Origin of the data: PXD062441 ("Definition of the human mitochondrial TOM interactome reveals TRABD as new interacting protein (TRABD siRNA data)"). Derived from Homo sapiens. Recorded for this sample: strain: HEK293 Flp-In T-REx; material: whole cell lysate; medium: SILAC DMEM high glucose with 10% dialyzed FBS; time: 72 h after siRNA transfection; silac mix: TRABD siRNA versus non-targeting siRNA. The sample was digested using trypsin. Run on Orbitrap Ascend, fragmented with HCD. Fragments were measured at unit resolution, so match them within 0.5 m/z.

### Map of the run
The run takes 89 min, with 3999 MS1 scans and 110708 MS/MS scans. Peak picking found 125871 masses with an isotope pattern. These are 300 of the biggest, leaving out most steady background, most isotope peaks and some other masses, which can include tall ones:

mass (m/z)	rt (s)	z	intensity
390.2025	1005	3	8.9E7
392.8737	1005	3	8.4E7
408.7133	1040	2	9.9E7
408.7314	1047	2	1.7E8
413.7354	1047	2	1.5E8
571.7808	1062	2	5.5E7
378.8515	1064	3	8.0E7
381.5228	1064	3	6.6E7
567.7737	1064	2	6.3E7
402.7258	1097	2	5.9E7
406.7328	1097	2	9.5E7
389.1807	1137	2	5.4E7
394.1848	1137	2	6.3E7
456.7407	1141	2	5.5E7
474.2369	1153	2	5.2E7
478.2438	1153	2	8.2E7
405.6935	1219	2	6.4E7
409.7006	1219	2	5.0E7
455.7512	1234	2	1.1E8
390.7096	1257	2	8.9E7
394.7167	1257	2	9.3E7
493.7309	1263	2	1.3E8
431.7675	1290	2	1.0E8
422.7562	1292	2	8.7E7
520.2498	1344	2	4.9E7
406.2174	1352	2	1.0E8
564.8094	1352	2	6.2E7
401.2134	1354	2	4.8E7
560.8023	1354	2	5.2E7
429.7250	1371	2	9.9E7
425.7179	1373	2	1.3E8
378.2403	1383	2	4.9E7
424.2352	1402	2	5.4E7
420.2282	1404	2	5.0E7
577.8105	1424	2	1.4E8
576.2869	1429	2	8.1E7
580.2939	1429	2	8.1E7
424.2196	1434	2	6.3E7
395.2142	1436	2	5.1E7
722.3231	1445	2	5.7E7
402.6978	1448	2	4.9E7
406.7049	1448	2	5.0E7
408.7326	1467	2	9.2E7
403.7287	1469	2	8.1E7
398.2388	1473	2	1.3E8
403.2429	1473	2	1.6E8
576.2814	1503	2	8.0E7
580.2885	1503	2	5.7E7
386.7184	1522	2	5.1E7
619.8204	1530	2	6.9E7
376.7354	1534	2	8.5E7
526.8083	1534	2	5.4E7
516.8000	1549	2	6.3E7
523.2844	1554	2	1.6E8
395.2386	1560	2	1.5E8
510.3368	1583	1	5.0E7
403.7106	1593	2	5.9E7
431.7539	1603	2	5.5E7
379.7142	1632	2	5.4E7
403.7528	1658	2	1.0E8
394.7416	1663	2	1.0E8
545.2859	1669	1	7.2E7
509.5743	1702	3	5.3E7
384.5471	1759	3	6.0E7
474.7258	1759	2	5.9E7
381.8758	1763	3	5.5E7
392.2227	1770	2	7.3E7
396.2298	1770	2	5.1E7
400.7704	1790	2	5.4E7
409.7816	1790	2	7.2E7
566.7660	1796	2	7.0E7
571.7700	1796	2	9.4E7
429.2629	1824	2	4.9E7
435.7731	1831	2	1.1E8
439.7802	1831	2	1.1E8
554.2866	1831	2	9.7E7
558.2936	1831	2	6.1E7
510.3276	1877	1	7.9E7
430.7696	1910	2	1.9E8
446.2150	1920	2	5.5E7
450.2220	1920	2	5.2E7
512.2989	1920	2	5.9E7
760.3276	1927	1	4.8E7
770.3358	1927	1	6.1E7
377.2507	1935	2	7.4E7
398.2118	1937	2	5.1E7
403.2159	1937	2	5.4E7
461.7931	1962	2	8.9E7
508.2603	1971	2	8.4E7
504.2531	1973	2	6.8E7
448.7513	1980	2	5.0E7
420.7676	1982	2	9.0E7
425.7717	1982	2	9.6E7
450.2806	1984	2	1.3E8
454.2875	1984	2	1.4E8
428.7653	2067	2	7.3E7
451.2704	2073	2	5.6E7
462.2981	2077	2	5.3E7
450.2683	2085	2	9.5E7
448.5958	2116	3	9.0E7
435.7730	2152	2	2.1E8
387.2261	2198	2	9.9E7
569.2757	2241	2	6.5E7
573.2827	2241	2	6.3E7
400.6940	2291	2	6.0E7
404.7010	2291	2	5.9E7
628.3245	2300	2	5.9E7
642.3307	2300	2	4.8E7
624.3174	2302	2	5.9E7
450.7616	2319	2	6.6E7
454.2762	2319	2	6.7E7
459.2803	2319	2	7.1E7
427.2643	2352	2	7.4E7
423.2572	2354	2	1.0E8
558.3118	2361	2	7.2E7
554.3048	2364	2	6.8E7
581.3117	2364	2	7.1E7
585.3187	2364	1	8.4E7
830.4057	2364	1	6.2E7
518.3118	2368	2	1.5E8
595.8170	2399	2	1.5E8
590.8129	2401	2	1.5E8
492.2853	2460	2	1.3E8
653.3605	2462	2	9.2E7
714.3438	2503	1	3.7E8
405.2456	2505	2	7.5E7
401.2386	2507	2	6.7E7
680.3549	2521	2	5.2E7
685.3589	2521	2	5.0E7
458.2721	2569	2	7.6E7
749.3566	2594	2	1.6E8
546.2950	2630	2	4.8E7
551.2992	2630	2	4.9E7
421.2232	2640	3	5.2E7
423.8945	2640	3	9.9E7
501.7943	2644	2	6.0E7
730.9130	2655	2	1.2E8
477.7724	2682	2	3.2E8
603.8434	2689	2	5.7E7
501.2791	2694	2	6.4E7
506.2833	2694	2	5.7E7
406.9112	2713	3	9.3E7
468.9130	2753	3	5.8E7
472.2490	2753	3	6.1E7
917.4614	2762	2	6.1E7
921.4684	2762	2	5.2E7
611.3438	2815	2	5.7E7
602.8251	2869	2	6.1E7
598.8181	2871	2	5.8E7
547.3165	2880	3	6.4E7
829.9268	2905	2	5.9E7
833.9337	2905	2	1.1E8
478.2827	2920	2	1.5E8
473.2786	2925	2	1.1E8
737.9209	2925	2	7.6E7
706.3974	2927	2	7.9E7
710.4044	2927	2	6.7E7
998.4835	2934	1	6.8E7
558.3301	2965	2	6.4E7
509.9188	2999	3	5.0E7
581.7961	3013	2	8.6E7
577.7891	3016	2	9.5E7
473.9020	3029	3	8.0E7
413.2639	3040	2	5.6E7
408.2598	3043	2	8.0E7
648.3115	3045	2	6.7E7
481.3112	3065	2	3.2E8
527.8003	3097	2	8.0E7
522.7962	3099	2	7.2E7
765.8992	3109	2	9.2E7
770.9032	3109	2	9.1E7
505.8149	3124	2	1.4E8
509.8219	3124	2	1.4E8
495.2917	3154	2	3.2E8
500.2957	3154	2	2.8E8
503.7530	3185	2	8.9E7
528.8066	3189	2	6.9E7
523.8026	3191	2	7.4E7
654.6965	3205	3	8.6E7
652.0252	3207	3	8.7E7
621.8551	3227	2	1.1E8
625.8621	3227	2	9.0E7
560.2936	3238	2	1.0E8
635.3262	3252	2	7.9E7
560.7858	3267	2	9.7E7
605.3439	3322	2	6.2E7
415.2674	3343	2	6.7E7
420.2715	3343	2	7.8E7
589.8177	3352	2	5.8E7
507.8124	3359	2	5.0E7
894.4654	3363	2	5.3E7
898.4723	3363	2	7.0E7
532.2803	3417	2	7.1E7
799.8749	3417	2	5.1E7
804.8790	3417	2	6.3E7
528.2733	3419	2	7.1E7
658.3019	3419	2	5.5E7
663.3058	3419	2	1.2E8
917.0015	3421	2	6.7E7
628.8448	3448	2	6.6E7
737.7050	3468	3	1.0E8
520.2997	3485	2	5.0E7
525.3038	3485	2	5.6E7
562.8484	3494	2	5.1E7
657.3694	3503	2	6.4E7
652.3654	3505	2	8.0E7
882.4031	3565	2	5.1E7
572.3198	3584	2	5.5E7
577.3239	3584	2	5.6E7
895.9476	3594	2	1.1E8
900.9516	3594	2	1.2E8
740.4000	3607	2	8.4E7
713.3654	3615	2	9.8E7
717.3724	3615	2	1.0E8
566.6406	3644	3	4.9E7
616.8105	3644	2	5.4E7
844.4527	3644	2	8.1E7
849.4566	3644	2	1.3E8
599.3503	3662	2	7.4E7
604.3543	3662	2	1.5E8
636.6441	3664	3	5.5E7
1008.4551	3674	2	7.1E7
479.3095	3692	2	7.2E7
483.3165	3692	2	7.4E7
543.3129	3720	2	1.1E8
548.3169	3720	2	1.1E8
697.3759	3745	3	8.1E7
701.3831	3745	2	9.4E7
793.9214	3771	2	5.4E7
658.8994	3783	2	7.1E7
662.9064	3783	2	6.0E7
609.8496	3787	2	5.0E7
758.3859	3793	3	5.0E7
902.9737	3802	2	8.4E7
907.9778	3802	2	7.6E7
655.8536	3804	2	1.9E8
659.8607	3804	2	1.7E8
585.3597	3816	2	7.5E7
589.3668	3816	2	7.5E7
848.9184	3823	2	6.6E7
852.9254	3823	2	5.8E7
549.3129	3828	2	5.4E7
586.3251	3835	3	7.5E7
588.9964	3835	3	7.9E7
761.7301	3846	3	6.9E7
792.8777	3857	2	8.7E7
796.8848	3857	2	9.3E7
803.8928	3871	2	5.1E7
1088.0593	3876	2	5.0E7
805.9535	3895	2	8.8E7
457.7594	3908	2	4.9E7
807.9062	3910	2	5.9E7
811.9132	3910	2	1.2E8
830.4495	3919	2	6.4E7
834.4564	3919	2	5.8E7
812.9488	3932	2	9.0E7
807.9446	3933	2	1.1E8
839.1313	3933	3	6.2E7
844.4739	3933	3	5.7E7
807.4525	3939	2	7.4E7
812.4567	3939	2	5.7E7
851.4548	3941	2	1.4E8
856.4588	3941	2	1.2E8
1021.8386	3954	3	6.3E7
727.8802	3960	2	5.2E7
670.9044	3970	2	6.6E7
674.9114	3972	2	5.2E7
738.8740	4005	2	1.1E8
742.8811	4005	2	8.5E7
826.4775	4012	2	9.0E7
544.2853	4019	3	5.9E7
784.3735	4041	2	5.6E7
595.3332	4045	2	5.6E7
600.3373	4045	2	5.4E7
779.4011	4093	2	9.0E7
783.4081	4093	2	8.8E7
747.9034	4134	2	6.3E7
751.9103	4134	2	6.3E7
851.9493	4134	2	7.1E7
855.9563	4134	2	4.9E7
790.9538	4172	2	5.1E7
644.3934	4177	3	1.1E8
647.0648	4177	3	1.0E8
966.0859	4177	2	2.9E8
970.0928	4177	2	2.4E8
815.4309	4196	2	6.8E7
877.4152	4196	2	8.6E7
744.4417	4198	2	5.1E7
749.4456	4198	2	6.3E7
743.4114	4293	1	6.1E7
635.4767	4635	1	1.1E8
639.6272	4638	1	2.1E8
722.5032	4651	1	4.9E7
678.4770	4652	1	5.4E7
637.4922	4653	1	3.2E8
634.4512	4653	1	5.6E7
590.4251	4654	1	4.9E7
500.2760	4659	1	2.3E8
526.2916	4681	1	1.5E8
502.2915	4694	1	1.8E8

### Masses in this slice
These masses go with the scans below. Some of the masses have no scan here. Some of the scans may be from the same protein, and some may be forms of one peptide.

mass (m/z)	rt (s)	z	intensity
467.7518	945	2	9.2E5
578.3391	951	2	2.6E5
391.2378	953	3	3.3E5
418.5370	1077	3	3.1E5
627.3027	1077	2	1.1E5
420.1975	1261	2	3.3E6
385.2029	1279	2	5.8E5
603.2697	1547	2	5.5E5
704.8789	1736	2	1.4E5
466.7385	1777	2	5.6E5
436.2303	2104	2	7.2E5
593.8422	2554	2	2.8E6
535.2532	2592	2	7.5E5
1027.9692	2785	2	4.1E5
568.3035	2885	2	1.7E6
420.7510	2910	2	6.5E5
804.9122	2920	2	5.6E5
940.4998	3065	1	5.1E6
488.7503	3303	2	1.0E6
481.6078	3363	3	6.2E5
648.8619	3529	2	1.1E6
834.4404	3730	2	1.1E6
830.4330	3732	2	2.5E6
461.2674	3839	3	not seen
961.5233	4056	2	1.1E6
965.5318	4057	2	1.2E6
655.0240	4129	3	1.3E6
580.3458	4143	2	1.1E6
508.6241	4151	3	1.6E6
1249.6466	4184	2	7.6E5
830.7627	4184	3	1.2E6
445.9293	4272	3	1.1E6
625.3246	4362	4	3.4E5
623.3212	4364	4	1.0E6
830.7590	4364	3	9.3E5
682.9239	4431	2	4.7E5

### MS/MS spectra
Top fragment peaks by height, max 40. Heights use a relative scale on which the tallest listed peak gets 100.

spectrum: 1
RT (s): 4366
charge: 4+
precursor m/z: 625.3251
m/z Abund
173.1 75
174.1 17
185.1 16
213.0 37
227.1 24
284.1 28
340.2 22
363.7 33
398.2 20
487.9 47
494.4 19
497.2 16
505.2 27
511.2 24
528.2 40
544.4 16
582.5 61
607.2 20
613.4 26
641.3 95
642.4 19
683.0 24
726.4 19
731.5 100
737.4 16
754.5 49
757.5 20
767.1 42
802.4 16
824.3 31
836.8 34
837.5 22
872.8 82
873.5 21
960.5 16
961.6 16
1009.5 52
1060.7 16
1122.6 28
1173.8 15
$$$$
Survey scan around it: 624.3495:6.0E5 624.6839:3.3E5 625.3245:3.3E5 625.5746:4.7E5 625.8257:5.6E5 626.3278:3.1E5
ID: NFEHLIPDAPELIHDFLVNEK[Label:13C(6)15N(2)], 0.99
From: Coatomer subunit beta (COPB1, P53618)
Peak labels:
284.1 y2
398.2 y3
497.2 y4
757.5 y6
1009.5 y8
505.2 y8²⁺
1122.6 y9
683.0 y11²⁺
731.5 y12²⁺
487.9 y12³⁺
767.1 y13²⁺
824.3 y14²⁺
872.8 y15²⁺
582.5 y15³⁺
528.2 b4
641.3 b5
754.5 b6
511.2 b4-NH3
737.4 b6-NH3
613.4 a5
726.4 a6
642.4 b5 M+1

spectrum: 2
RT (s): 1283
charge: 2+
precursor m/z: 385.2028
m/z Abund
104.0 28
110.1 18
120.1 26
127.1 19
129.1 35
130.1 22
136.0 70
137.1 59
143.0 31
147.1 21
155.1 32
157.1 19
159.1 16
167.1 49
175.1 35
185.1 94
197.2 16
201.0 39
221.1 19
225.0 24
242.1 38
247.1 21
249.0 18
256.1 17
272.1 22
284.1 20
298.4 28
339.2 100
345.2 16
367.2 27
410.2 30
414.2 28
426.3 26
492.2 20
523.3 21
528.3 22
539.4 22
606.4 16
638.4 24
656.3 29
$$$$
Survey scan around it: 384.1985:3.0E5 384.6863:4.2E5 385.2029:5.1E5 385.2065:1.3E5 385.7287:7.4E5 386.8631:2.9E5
ID: MDLAPSK[Label:13C(6)15N(2)], 0.99
From: Microtubule-associated protein 4 (MAP4, P27816)
Peak labels:
155.1 y1
242.1 y2
339.2 y3
410.2 y4
523.3 y5
638.4 y6
247.1 b2
528.3 b5

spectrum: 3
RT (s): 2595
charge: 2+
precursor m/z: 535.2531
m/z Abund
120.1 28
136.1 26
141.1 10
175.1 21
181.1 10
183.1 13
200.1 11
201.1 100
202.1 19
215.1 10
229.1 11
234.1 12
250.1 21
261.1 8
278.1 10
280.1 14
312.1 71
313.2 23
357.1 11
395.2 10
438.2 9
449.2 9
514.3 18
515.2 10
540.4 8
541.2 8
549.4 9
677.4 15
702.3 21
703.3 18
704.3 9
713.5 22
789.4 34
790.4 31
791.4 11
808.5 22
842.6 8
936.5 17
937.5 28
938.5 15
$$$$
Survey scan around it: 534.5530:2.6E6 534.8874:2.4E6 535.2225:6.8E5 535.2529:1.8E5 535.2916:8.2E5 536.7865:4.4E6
ID: NFMIDTYR[Label:13C(6)15N(4)], 0.55; or something unlisted, 0.45
From: SWI/SNF complex subunit SMARCC1 (SMARCC1, Q92922) (or a close relative), if the peptide is right
Peak labels:
449.2 y3
677.4 y5
808.5 y6
937.5 y7-H2O
234.1 a2
120.1 Imm-F
136.1 Imm-Y
938.5 y7-H2O M+1

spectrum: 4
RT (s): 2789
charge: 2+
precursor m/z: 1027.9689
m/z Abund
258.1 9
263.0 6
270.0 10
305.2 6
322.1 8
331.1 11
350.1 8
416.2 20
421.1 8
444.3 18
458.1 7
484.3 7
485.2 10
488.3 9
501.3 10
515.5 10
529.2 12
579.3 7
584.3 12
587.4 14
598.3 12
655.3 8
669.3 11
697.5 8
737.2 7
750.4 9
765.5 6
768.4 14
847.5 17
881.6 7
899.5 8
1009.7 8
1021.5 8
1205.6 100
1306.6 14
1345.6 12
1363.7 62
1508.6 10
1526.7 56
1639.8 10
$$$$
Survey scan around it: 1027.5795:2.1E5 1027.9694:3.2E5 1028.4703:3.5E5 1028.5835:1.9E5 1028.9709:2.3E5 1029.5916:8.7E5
ID: ASEQIYGTPSSSPYEC[Carbamidomethyl]LR[Label:13C(6)15N(4)], 0.99
From: Dynactin subunit 1 (DCTN1, Q14203)
Peak labels:
458.1 y3
587.4 y4
750.4 y5
847.5 y6
1021.5 y8
1205.6 y10
1306.6 y11
1363.7 y12
1526.7 y13
1639.8 y14
416.2 b4
529.2 b5
1345.6 y12-H2O
1508.6 y13-H2O
270.0 b3-H2O
501.3 a5

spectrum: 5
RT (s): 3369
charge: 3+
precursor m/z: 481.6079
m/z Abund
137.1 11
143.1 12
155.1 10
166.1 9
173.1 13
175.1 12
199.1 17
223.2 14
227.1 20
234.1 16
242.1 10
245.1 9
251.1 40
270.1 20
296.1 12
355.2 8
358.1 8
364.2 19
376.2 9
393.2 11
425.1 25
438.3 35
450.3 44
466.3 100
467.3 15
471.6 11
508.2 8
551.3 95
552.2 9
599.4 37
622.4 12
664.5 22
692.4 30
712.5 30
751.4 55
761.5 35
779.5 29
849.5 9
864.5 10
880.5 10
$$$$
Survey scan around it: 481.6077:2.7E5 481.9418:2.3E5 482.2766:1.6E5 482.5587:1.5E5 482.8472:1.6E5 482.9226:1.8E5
ID: RLPVPESITGFAR, 0.99
From: CDGSH iron-sulfur domain-containing protein 2 (CISD2, Q8N5K1)
Peak labels:
175.1 y1
393.2 y3
450.3 y4
551.3 y5
664.5 y6
751.4 y7
880.5 y8
270.1 b2
466.3 b4
692.4 b6
779.5 b7
599.4 b11²⁺
761.5 b7-H2O
242.1 a2
376.2 y7²⁺ or y3-NH3
467.3 b4 M+1
552.2 y5 M+1

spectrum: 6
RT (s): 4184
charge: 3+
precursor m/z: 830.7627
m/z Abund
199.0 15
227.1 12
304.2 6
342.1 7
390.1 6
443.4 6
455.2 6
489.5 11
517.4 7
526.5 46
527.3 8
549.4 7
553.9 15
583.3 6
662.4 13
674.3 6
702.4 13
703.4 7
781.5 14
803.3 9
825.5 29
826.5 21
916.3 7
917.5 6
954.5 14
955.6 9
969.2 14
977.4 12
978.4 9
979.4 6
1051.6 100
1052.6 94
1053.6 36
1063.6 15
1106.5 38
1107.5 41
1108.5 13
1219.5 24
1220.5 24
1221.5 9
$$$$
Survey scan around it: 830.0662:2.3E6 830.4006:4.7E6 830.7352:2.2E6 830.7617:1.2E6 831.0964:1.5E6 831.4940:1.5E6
ID: ILDIVPPTFSALC[Carbamidomethyl]PANPTC[Carbamidomethyl]IYK, 0.90
From: Nuclear cap-binding protein subunit 1 (NCBP1, Q09161)
Peak labels:
583.3 y4
781.5 y6
1063.6 y9
969.2 y17²⁺
227.1 b2
342.1 b3
455.2 b4
954.5 b18²⁺
199.0 a2

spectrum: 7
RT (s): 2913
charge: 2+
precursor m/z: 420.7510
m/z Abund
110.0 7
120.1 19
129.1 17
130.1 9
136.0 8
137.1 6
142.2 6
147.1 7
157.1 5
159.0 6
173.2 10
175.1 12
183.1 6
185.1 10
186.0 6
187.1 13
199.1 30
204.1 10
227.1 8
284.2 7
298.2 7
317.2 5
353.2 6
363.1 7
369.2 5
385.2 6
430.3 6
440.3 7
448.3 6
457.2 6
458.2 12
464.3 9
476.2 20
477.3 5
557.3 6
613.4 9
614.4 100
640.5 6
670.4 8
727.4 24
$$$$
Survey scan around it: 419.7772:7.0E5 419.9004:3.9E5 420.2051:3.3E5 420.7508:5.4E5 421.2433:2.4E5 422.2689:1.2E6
ID: LLGVSWR[Label:13C(6)15N(4)], 0.99
From: Testis-expressed protein 10 (TEX10, Q9NXF1)
Peak labels:
185.1 y1
458.2 y3
557.3 y4
614.4 y5
727.4 y6
227.1 b2
284.2 b3
353.2 y2-H2O
440.3 y3-H2O
199.1 a2
159.0 Imm-W

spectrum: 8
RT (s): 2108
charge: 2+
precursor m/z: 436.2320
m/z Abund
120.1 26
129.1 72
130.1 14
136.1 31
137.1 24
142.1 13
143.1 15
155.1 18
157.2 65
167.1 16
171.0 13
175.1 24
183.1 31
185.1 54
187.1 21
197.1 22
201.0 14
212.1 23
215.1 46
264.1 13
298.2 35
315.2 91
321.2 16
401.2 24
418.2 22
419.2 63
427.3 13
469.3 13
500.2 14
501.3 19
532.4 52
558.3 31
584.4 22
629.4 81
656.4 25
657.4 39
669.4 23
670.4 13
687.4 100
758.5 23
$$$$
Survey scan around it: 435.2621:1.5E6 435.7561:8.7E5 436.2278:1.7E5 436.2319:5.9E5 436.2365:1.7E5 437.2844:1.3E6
ID: AIEMELR[Label:13C(6)15N(4)], 0.99
From: Dynactin subunit 1 (DCTN1, Q14203)
Peak labels:
298.2 y2
558.3 y4
687.4 y5
157.2 a2
167.1 b2-H2O or y1-H2O
185.1 y1 or b2
669.4 b6-H2O or y5-H2O

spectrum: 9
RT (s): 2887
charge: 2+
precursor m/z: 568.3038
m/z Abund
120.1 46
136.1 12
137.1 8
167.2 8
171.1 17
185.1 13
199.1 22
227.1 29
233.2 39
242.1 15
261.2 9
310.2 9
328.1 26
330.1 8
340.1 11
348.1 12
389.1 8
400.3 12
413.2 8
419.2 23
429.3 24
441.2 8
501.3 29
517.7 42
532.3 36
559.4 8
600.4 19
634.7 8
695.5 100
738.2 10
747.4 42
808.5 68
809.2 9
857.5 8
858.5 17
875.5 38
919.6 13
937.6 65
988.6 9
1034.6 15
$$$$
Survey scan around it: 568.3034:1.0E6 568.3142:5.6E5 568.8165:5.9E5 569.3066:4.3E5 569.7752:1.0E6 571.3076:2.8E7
ID: TPEIYLAYR[Label:13C(6)15N(4)], 0.99
From: SWI/SNF complex subunit SMARCC1 (SMARCC1, Q92922) (or a close relative)
Peak labels:
185.1 y1
348.1 y2
419.2 y3
532.3 y4
695.5 y5
808.5 y6
937.6 y7
1034.6 y8
517.7 y8²⁺
199.1 b2
328.1 b3
441.2 b4
167.2 y1-H2O
919.6 y7-H2O
310.2 b3-H2O
171.1 a2
413.2 a4
559.4 precursor-H2O²⁺
136.1 Imm-Y

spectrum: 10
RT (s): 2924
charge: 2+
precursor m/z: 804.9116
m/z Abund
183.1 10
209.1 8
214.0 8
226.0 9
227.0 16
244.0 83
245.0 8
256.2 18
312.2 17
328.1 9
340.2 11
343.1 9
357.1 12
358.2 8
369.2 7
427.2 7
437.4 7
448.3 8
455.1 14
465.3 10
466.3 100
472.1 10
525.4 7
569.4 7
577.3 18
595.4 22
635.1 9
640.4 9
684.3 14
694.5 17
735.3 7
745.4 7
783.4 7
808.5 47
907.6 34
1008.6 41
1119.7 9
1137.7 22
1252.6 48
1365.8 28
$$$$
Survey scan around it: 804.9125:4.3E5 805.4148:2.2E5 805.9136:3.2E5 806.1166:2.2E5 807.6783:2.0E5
ID: DQLDETVNVEPLTK[Label:13C(6)15N(2)], 0.99
From: Dynactin subunit 1 (DCTN1, Q14203)
Peak labels:
256.2 y2
369.2 y3
466.3 y4
595.4 y5
694.5 y6
808.5 y7
907.6 y8
1008.6 y9
1137.7 y10
569.4 y10²⁺
1252.6 y11
1365.8 y12
244.0 b2
357.1 b3
472.1 b4
448.3 y4-H2O
577.3 y5-H2O
1119.7 y10-H2O
226.0 b2-H2O
227.0 b2-NH3
340.2 b3-NH3
455.1 b4-NH3
684.3 b6-H2O
783.4 b7-H2O

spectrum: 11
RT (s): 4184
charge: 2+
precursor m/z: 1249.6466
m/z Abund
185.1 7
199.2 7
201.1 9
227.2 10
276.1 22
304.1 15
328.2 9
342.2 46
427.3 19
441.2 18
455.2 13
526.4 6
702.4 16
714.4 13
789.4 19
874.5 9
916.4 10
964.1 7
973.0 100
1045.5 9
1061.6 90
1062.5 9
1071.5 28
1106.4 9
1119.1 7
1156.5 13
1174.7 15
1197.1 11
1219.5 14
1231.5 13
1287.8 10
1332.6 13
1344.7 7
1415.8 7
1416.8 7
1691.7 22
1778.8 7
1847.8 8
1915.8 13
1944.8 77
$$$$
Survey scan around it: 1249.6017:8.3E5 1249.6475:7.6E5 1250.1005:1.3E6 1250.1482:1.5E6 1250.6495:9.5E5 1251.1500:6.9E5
Relative to scan 6, the neutral mass is about 8.01 Da heavier. The peaks in common include that scan's b2, b3 and b4. Moved by the same mass, divided by the ion's charge: that scan's y6 to 789.4, y9 to 1071.5, y17²⁺ to 973.0.
ID: ILDIVPPTFSALC[Carbamidomethyl]PANPTC[Carbamidomethyl]IYK[Label:13C(6)15N(2)], 0.90
From: Nuclear cap-binding protein subunit 1 (NCBP1, Q09161)
Peak labels:
789.4 y6
1071.5 y9
1231.5 y10
1344.7 y11
1415.8 y12
1847.8 y16
1944.8 y17
973.0 y17²⁺
227.2 b2
342.2 b3
455.2 b4
964.1 y17-H2O²⁺
199.2 a2
427.3 a4
526.4 a5
1416.8 y12 M+1

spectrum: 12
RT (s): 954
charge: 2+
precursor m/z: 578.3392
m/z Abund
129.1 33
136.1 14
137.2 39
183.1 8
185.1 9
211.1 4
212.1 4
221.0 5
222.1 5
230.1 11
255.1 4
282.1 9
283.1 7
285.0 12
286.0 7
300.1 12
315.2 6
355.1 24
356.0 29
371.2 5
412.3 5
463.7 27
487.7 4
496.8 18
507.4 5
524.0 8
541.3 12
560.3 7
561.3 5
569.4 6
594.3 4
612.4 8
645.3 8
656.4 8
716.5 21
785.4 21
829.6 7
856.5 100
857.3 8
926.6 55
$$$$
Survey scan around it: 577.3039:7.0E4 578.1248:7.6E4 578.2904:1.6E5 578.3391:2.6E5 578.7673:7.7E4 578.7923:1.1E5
ID: TKPLATTQPAK, 0.99
From: Microtubule-associated protein 4 (MAP4, P27816)
Peak labels:
315.2 y3
645.3 y6
716.5 y7
829.6 y8
926.6 y9
463.7 y9²⁺
230.1 b2
612.4 b6
129.1 y1-H2O
594.3 b6-H2O
412.3 a4
569.4 precursor-H2O²⁺

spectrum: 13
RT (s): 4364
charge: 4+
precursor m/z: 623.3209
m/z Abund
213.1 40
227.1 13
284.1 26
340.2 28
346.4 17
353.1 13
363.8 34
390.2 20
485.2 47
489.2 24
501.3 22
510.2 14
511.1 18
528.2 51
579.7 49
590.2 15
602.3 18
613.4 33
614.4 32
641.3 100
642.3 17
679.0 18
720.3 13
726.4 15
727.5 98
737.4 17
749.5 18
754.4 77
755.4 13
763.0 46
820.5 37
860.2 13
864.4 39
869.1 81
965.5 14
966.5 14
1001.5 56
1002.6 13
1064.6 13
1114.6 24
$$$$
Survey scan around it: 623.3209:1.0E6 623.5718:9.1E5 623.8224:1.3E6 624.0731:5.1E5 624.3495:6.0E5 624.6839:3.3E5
Compared with scan 1, this peptide measures about 8.02 Da lighter. Recurring here: that scan's b4, b5 and b6. Moved by the same mass, divided by the ion's charge: that scan's y3 to 390.2, y4 to 489.2, y6 to 749.5, y8 to 1001.5, y8²⁺ to 501.3.
ID: NFEHLIPDAPELIHDFLVNEK, 0.99
From: Coatomer subunit beta (COPB1, P53618)
Peak labels:
390.2 y3
489.2 y4
602.3 y5
749.5 y6
864.4 y7
1001.5 y8
501.3 y8²⁺
1114.6 y9
679.0 y11²⁺
727.5 y12²⁺
485.2 y12³⁺
763.0 y13²⁺
820.5 y14²⁺
869.1 y15²⁺
579.7 y15³⁺
528.2 b4
641.3 b5
754.4 b6
966.5 b8
511.1 b4-NH3
737.4 b6-NH3
726.4 a6
510.2 b4-H2O or b9-H2O²⁺
642.3 b5 M+1
755.4 b6 M+1
1002.6 y8 M+1

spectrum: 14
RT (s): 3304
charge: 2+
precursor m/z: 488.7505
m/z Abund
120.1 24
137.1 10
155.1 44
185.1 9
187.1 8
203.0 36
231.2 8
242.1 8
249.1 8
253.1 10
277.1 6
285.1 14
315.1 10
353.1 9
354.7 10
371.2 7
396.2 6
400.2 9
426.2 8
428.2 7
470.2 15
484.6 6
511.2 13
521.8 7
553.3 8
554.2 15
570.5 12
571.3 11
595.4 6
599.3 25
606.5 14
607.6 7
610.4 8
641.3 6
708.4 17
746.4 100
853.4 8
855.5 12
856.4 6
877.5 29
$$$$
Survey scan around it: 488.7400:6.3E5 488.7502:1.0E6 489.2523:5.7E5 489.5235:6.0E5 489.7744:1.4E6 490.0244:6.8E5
ID: VMFEVWR[Label:13C(6)15N(4)], 0.99
From: Nuclear cap-binding protein subunit 1 (NCBP1, Q09161)
Peak labels:
185.1 y1
371.2 y2
470.2 y3
599.3 y4
746.4 y5
877.5 y6
231.2 b2
353.1 y2-H2O
203.0 a2
120.1 Imm-F

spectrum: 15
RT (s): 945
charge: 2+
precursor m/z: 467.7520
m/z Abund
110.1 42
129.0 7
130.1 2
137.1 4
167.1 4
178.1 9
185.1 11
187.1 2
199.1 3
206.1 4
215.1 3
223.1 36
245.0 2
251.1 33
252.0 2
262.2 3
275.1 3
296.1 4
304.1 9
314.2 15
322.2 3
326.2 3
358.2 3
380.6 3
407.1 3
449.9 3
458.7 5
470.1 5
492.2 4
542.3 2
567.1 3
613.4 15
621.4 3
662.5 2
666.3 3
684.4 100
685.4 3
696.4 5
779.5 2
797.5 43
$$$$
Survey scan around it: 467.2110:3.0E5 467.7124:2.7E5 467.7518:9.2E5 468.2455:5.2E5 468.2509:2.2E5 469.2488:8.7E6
ID: HLAAVEER[Label:13C(6)15N(4)], 0.99
From: SWI/SNF complex subunit SMARCC1 (SMARCC1, Q92922) (or a close relative)
Peak labels:
185.1 y1
314.2 y2
542.3 y4
613.4 y5
684.4 y6
797.5 y7
251.1 b2
322.2 b3
492.2 b5
621.4 b6
167.1 y1-H2O
296.1 y2-H2O
666.3 y6-H2O
779.5 y7-H2O
304.1 b3-H2O
223.1 a2
458.7 precursor-H2O²⁺
685.4 y6 M+1

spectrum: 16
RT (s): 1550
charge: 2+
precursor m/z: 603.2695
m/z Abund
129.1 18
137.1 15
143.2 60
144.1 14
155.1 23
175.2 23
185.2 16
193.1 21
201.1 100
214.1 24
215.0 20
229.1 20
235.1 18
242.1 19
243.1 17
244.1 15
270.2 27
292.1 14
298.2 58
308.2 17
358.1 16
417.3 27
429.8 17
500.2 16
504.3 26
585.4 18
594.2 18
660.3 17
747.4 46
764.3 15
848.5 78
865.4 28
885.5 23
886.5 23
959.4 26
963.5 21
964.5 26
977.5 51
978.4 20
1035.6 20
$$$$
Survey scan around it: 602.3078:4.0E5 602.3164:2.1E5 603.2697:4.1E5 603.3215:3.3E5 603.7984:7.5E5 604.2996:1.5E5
ID: DLETSC[Carbamidomethyl]SDIR[Label:13C(6)15N(4)], 0.99
From: Dynactin subunit 1 (DCTN1, Q14203)
Peak labels:
185.2 y1
298.2 y2
500.2 y4
660.3 y5
747.4 y6
848.5 y7
977.5 y8
229.1 b2
358.1 b3
201.1 a2
594.2 precursor-H2O²⁺
978.4 y8 M+1

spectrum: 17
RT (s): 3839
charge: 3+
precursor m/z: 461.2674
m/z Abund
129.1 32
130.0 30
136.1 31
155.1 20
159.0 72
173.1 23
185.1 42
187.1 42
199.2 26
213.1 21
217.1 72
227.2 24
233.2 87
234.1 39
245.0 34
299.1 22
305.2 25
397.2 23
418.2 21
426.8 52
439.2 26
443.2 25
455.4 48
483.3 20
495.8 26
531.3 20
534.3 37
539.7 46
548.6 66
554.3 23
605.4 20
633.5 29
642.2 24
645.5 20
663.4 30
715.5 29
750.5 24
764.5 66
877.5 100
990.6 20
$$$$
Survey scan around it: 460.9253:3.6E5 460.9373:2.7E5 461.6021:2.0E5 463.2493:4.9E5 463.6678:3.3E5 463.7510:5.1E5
ID: FIMILTEHLVR[Label:13C(6)15N(4)], 0.99
From: Nuclear cap-binding protein subunit 1 (NCBP1, Q09161)
Peak labels:
185.1 y1
397.2 y3
199.2 y3²⁺
534.3 y4
663.4 y5
764.5 y6
877.5 y7
439.2 y7²⁺
990.6 y8
495.8 y8²⁺
233.2 a2
455.4 precursor-H2O³⁺

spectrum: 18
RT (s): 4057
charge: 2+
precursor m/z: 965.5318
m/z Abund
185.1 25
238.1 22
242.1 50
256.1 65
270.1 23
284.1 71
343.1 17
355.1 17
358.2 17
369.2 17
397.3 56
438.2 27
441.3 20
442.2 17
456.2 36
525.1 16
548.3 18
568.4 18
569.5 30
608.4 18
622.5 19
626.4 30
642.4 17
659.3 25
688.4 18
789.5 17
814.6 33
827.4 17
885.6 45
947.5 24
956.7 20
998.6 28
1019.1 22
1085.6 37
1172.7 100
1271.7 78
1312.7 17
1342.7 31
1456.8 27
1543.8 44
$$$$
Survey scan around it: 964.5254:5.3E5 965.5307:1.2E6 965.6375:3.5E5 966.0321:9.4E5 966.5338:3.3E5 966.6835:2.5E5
ID: ATTLSNAVSSLASTGLSLTK[Label:13C(6)15N(2)], 0.99
From: Phosphatidylinositol-binding clathrin assembly protein (PICALM, Q13492)
Peak labels:
569.5 y5
626.4 y6
814.6 y8
885.6 y9
998.6 y10
1085.6 y11
1172.7 y12
1271.7 y13
1342.7 y14
1456.8 y15
1543.8 y16
659.3 b7
238.1 y2-H2O
438.2 y4-H2O
608.4 y6-H2O
642.4 b7-NH3
827.4 b9-H2O
256.1 y2 or b3-H2O
369.2 y3 or b4-H2O
456.2 y4 or b5-H2O
956.7 precursor-H2O²⁺

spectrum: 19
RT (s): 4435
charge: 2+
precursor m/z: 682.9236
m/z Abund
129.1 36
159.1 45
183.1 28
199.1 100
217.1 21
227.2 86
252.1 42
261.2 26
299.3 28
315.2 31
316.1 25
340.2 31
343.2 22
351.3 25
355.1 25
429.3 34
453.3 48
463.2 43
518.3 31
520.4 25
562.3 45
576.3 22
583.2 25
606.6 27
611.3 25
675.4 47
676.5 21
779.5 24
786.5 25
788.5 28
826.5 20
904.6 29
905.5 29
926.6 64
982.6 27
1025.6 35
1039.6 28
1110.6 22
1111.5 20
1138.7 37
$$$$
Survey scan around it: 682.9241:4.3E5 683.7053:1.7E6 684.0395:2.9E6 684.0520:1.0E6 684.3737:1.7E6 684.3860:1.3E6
ID: LLLVFWEIVPK[Label:13C(6)15N(2)], 0.99
From: Coatomer subunit beta (COPB1, P53618)
Peak labels:
252.1 y2
351.3 y3
779.5 y6
926.6 y7
1025.6 y8
1138.7 y9
227.2 b2
340.2 b3
576.3 y5-NH3
199.1 a2
159.1 Imm-W

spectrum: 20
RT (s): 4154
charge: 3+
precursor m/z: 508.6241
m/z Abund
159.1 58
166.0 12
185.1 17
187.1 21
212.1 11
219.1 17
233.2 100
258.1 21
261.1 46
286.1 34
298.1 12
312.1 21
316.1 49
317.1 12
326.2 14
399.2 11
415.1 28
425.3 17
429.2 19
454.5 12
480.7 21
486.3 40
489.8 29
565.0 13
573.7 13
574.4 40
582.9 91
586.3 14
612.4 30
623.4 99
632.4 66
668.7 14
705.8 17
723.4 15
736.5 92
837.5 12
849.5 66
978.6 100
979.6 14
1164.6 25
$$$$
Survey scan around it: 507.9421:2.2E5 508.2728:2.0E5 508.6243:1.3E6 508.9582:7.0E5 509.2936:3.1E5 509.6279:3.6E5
ID: LFVWEILHSTIR[Label:13C(6)15N(4)], 0.99
From: Nuclear cap-binding protein subunit 1 (NCBP1, Q09161)
Peak labels:
185.1 y1
298.1 y2
399.2 y3
486.3 y4
623.4 y5
312.1 y5²⁺
736.5 y6
849.5 y7
425.3 y7²⁺
978.6 y8
489.8 y8²⁺
1164.6 y9
582.9 y9²⁺
632.4 y10²⁺
705.8 y11²⁺
261.1 b2
233.2 a2
159.1 Imm-W
979.6 y8 M+1

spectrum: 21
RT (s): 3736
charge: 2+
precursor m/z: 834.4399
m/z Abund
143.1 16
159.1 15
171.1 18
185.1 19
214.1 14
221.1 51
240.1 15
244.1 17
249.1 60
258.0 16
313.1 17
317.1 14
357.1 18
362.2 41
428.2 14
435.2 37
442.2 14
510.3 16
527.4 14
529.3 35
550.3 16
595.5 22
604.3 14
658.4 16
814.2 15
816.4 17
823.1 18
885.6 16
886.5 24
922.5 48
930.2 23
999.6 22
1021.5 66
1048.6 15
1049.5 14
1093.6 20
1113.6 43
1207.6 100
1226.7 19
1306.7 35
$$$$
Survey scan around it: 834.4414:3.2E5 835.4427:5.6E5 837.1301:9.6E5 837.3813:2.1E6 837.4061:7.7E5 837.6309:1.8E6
ID: VVNEINIEDLC[Carbamidomethyl]LTK[Label:13C(6)15N(2)], 0.90
From: CDGSH iron-sulfur domain-containing protein 2 (CISD2, Q8N5K1)
Peak labels:
529.3 y4
886.5 y7
999.6 y8
1113.6 y9
1226.7 y10
313.1 b3
442.2 b4
171.1 a2
527.4 a5

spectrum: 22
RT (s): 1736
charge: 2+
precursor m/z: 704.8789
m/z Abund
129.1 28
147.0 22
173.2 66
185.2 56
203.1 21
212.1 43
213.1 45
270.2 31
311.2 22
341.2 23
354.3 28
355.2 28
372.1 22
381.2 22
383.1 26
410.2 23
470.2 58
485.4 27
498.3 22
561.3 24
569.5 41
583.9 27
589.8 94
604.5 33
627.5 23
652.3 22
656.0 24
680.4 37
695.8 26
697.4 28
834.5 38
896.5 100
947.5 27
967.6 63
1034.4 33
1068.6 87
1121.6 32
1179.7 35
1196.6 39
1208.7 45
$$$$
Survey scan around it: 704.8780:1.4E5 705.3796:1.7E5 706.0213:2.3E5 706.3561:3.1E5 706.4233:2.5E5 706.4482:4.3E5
ID: LVQTAAQQVAEDK[Label:13C(6)15N(2)], 0.99
From: Protein Hikeshi (HIKESHI, Q53FT3)
Peak labels:
270.2 y2
470.2 y4
569.5 y5
697.4 y6
896.5 y8
967.6 y9
1068.6 y10
1196.6 y11
213.1 b2
341.2 b3
381.2 y3-H2O
1121.6 b11-H2O
185.2 a2
485.4 a5
695.8 precursor-H2O²⁺

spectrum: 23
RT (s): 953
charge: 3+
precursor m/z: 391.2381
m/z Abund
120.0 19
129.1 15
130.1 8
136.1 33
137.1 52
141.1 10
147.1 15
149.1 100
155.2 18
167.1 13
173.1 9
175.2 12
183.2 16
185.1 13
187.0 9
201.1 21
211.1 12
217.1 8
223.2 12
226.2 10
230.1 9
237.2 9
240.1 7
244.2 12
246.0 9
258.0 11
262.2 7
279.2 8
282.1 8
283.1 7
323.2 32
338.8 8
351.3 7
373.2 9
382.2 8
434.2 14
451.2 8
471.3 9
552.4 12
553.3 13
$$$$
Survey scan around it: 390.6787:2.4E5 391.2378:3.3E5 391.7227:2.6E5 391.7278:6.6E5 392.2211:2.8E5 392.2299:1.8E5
ID: TK[Label:13C(6)15N(2)]PLATTQPAK[Label:13C(6)15N(2)], 0.75; or something unlisted, 0.25
From: Microtubule-associated protein 4 (MAP4, P27816), if the peptide is right
Peak labels:
155.2 y1
226.2 y2
323.2 y3
451.2 y4
552.4 y5
137.1 y1-H2O

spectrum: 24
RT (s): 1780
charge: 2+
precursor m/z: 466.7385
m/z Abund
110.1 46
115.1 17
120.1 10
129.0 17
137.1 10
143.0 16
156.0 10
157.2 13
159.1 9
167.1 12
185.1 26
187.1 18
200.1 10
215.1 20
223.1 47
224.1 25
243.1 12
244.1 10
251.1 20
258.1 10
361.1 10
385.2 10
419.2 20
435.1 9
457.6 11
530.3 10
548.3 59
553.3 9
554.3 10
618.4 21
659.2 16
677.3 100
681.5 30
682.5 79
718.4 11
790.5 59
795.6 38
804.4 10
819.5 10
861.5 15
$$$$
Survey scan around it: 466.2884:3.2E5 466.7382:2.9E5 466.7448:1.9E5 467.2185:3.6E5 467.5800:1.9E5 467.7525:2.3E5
ID: AALEEFSR[Label:13C(6)15N(4)], 0.99
From: SWI/SNF complex subunit SMARCC1 (SMARCC1, Q92922)
Peak labels:
185.1 y1
419.2 y3
548.3 y4
677.3 y5
790.5 y6
861.5 y7
143.0 b2
385.2 b4
167.1 y1-H2O
530.3 y4-H2O
115.1 a2
457.6 precursor-H2O²⁺
120.1 Imm-F

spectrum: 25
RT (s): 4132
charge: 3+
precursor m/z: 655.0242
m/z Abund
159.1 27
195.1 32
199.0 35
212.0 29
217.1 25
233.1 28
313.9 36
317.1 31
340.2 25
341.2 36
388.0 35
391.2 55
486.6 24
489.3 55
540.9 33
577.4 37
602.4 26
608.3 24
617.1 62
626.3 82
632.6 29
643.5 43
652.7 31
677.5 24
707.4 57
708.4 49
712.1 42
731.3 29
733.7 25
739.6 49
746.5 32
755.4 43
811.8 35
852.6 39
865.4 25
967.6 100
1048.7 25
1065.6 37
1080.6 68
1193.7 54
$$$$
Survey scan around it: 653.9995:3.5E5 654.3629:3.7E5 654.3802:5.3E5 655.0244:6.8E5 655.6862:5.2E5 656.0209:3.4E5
ID: NPELSTQLIDIIHTAAAR, 0.99
From: Testis-expressed protein 10 (TEX10, Q9NXF1)
Peak labels:
317.1 y3
159.1 y3²⁺
388.0 y4
489.3 y5
626.3 y6
313.9 y6²⁺
739.6 y7
852.6 y8
967.6 y9
1080.6 y10
540.9 y10²⁺
1193.7 y11
712.1 y13²⁺
755.4 y14²⁺
811.8 y15²⁺
617.1 y17³⁺
212.0 b2
341.2 b3
608.3 y6-H2O
865.4 b8-H2O
195.1 b2-NH3 or y4²⁺

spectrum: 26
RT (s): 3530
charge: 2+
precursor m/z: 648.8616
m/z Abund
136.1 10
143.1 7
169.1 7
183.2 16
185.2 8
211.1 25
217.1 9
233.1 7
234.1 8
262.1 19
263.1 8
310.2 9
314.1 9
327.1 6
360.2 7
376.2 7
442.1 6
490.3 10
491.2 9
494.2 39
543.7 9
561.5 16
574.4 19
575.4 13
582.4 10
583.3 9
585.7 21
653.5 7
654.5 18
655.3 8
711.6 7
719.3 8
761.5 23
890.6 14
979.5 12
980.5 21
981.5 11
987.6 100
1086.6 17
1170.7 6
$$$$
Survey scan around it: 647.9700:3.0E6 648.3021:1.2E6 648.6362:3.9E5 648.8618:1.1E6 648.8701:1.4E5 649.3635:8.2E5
ID: LPVPESITGFAR[Label:13C(6)15N(4)], 0.99
From: CDGSH iron-sulfur domain-containing protein 2 (CISD2, Q8N5K1)
Peak labels:
185.2 y1
561.5 y5
761.5 y7
890.6 y8
987.6 y9
494.2 y9²⁺
1086.6 y10
543.7 y10²⁺
211.1 b2
310.2 b3
442.1 y4-H2O
183.2 a2

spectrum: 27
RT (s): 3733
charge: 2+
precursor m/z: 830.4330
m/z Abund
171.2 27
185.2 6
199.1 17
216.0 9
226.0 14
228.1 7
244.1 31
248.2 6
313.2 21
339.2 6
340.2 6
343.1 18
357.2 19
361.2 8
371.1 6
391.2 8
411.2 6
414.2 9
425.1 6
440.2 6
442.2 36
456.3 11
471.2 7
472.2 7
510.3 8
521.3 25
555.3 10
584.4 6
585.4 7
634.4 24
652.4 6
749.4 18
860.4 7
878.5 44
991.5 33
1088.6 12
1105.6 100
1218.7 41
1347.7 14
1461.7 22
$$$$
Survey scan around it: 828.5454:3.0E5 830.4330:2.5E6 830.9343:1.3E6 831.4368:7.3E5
Against scan 21, the neutral mass is about 8.01 Da lighter. Shared peaks include scan 21's b3 and b4. Moved by the same mass: that scan's y4 to 521.3, y7 to 878.5, y8 to 991.5, y9 to 1105.6, y10 to 1218.7.
ID: VVNEINIEDLC[Carbamidomethyl]LTK, 0.99
From: CDGSH iron-sulfur domain-containing protein 2 (CISD2, Q8N5K1)
Peak labels:
248.2 y2
361.2 y3
521.3 y4
634.4 y5
749.4 y6
878.5 y7
991.5 y8
1105.6 y9
1218.7 y10
1347.7 y11
1461.7 y12
199.1 b2
313.2 b3
442.2 b4
555.3 b5
860.4 y7-H2O
1088.6 y9-NH3
425.1 b4-NH3
652.4 b6-NH3
171.2 a2
414.2 a4

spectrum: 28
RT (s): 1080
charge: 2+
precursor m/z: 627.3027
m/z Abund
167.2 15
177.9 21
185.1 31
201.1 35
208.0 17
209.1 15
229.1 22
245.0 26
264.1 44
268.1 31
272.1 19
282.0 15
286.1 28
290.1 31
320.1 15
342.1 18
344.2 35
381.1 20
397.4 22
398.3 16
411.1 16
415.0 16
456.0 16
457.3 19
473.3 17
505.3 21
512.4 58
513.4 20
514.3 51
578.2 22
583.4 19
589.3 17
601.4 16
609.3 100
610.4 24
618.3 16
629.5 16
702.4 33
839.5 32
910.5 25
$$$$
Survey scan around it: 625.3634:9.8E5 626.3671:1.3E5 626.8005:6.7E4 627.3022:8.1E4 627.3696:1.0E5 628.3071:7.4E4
ID: DEVAHTVTESR[Label:13C(6)15N(4)], 0.99
From: RAC-beta serine/threonine-protein kinase (AKT2, P31751)
Peak labels:
185.1 y1
272.1 y2
601.4 y5
702.4 y6
839.5 y7
910.5 y8
456.0 y8²⁺
505.3 y9²⁺
245.0 b2
344.2 b3
415.0 b4
167.2 y1-H2O
583.4 y5-H2O
618.3 precursor-H2O²⁺

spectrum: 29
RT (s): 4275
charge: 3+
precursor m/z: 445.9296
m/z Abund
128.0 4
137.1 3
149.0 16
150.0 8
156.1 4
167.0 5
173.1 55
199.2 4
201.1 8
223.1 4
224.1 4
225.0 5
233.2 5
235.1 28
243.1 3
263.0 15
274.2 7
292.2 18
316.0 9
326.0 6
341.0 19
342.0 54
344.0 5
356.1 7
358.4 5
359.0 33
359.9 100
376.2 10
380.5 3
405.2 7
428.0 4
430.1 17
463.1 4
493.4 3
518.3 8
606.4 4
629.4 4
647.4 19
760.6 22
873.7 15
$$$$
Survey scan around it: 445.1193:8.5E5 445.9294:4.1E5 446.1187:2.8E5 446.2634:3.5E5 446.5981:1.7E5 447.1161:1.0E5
ID: SLDFLIELLHK[Label:13C(6)15N(2)], 0.99
From: Dynactin subunit 1 (DCTN1, Q14203)
Peak labels:
292.2 y2
405.2 y3
518.3 y4
647.4 y5
760.6 y6
873.7 y7
341.0 y8³⁺
201.1 b2
316.0 b3
463.1 b4
137.1 y1-H2O
274.2 y2-H2O
629.4 y5-H2O
173.1 a2

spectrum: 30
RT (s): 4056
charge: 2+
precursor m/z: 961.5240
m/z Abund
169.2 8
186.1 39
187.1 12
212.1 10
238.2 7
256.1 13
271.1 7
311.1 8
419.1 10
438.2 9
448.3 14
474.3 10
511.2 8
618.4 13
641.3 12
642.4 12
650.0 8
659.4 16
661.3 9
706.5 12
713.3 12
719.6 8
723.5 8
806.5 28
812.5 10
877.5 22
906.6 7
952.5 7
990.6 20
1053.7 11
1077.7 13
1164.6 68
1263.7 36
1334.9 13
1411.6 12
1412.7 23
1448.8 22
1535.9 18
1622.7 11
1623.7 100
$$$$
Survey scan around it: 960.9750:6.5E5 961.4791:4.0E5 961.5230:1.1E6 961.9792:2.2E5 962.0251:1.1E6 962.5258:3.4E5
Compared with scan 18, the neutral mass is about 8.02 Da lighter. Recurring here: scan 18's b7. Moved by the same mass: that scan's y6 to 618.4, y8 to 806.5, y9 to 877.5, y10 to 990.6, y11 to 1077.7.
ID: ATTLSNAVSSLASTGLSLTK, 0.99
From: Phosphatidylinositol-binding clathrin assembly protein (PICALM, Q13492)
Peak labels:
448.3 y4
618.4 y6
719.6 y7
806.5 y8
877.5 y9
990.6 y10
1077.7 y11
1164.6 y12
1263.7 y13
1334.9 y14
1448.8 y15
1535.9 y16
474.3 b5
659.4 b7
256.1 b3-H2O
641.3 b7-H2O
642.4 b7-NH3
952.5 precursor-H2O²⁺

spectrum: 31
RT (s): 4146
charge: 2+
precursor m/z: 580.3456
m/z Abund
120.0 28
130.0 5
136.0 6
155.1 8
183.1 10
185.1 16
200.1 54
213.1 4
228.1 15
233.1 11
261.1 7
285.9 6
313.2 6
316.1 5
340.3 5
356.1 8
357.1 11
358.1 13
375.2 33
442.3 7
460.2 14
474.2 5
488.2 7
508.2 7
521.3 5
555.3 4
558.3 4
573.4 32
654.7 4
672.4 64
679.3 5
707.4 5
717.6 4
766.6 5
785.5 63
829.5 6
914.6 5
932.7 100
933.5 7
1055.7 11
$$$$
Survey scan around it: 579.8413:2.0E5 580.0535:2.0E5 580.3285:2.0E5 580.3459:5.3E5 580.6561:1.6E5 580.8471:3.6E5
ID: NLFLVIFQR[Label:13C(6)15N(4)], 0.99
From: Nuclear cap-binding protein subunit 1 (NCBP1, Q09161)
Peak labels:
185.1 y1
313.2 y2
460.2 y3
573.4 y4
672.4 y5
785.5 y6
932.7 y7
228.1 b2
375.2 b3
488.2 b4
442.3 y3-H2O
555.3 y4-H2O
914.6 y7-H2O
357.1 b3-H2O
358.1 b3-NH3
829.5 b7-H2O
200.1 a2
120.0 Imm-F
933.5 y7 M+1

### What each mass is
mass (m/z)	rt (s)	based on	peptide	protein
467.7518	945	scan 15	HLAAVEER[Label:13C(6)15N(4)]	SMARCC1 (or a close relative)
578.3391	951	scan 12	TKPLATTQPAK	MAP4
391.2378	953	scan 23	TK[Label:13C(6)15N(2)]PLATTQPAK[Label:13C(6)15N(2)] (uncertain)	MAP4, if the peptide is right
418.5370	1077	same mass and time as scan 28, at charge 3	DEVAHTVTESR[Label:13C(6)15N(4)]	AKT2
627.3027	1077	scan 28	DEVAHTVTESR[Label:13C(6)15N(4)]	AKT2
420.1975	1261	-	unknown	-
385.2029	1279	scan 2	MDLAPSK[Label:13C(6)15N(2)]	MAP4
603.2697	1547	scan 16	DLETSC[Carbamidomethyl]SDIR[Label:13C(6)15N(4)]	DCTN1
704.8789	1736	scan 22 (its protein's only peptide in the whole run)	LVQTAAQQVAEDK[Label:13C(6)15N(2)]	HIKESHI (rests on one peptide)
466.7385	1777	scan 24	AALEEFSR[Label:13C(6)15N(4)]	SMARCC1
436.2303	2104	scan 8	AIEMELR[Label:13C(6)15N(4)]	DCTN1
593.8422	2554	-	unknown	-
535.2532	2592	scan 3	NFMIDTYR[Label:13C(6)15N(4)] (uncertain)	SMARCC1 (or a close relative), if the peptide is right
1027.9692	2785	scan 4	ASEQIYGTPSSSPYEC[Carbamidomethyl]LR[Label:13C(6)15N(4)]	DCTN1
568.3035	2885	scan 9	TPEIYLAYR[Label:13C(6)15N(4)]	SMARCC1 (or a close relative)
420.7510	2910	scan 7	LLGVSWR[Label:13C(6)15N(4)]	TEX10
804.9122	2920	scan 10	DQLDETVNVEPLTK[Label:13C(6)15N(2)]	DCTN1
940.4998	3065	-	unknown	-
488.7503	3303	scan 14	VMFEVWR[Label:13C(6)15N(4)]	NCBP1
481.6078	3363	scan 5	RLPVPESITGFAR	CISD2
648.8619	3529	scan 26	LPVPESITGFAR[Label:13C(6)15N(4)]	CISD2
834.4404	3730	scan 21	VVNEINIEDLC[Carbamidomethyl]LTK[Label:13C(6)15N(2)]	CISD2
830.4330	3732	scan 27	VVNEINIEDLC[Carbamidomethyl]LTK	CISD2
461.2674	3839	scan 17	FIMILTEHLVR[Label:13C(6)15N(4)]	NCBP1
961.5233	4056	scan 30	ATTLSNAVSSLASTGLSLTK	PICALM
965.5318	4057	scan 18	ATTLSNAVSSLASTGLSLTK[Label:13C(6)15N(2)]	PICALM
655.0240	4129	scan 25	NPELSTQLIDIIHTAAAR	TEX10
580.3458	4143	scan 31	NLFLVIFQR[Label:13C(6)15N(4)]	NCBP1
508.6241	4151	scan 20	LFVWEILHSTIR[Label:13C(6)15N(4)]	NCBP1
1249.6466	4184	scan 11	ILDIVPPTFSALC[Carbamidomethyl]PANPTC[Carbamidomethyl]IYK[Label:13C(6)15N(2)]	NCBP1
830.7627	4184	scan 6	ILDIVPPTFSALC[Carbamidomethyl]PANPTC[Carbamidomethyl]IYK	NCBP1
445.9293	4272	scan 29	SLDFLIELLHK[Label:13C(6)15N(2)]	DCTN1
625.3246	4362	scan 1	NFEHLIPDAPELIHDFLVNEK[Label:13C(6)15N(2)]	COPB1
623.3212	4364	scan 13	NFEHLIPDAPELIHDFLVNEK	COPB1
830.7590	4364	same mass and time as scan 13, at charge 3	NFEHLIPDAPELIHDFLVNEK	COPB1
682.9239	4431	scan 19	LLLVFWEIVPK[Label:13C(6)15N(2)]	COPB1

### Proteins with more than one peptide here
- Scans 1, 13 and 19: 2 peptides of Coatomer subunit beta (COPB1, P53618). These scans cover residues 77-87 and 165-185 of its 953 residues.
- Scans 2 and 12: 2 peptides of Microtubule-associated protein 4 (MAP4, P27816). These scans cover residues 362-368 and 701-711 of its 1152 residues. Scan 23 may belong here too.
- Scans 4, 8, 10, 16 and 29: 5 peptides of Dynactin subunit 1 (DCTN1, Q14203). These scans cover residues 568-574, 698-722, 786-795 and 873-890 of its 1278 residues.
- Scans 5, 21, 26 and 27: 3 peptides of CDGSH iron-sulfur domain-containing protein 2 (CISD2, Q8N5K1). These scans cover residues 20-32 and 82-95 of its 135 residues.
- Scans 6, 11, 14, 17, 20 and 31: 5 peptides of Nuclear cap-binding protein subunit 1 (NCBP1, Q09161). These scans cover residues 465-486, 589-595, 635-646 and 708-727 of its 790 residues.
- Scans 7 and 25: 2 peptides of Testis-expressed protein 10 (TEX10, Q9NXF1). These scans cover residues 482-488 and 566-583 of its 929 residues.
- Scans 9, 15 and 24: 3 peptides of SWI/SNF complex subunit SMARCC1 (SMARCC1, Q92922). These scans cover residues 483-491, 717-724 and 883-890 of its 1105 residues. 2 of the peptides could also come from a close relative. Scan 3 may belong here too.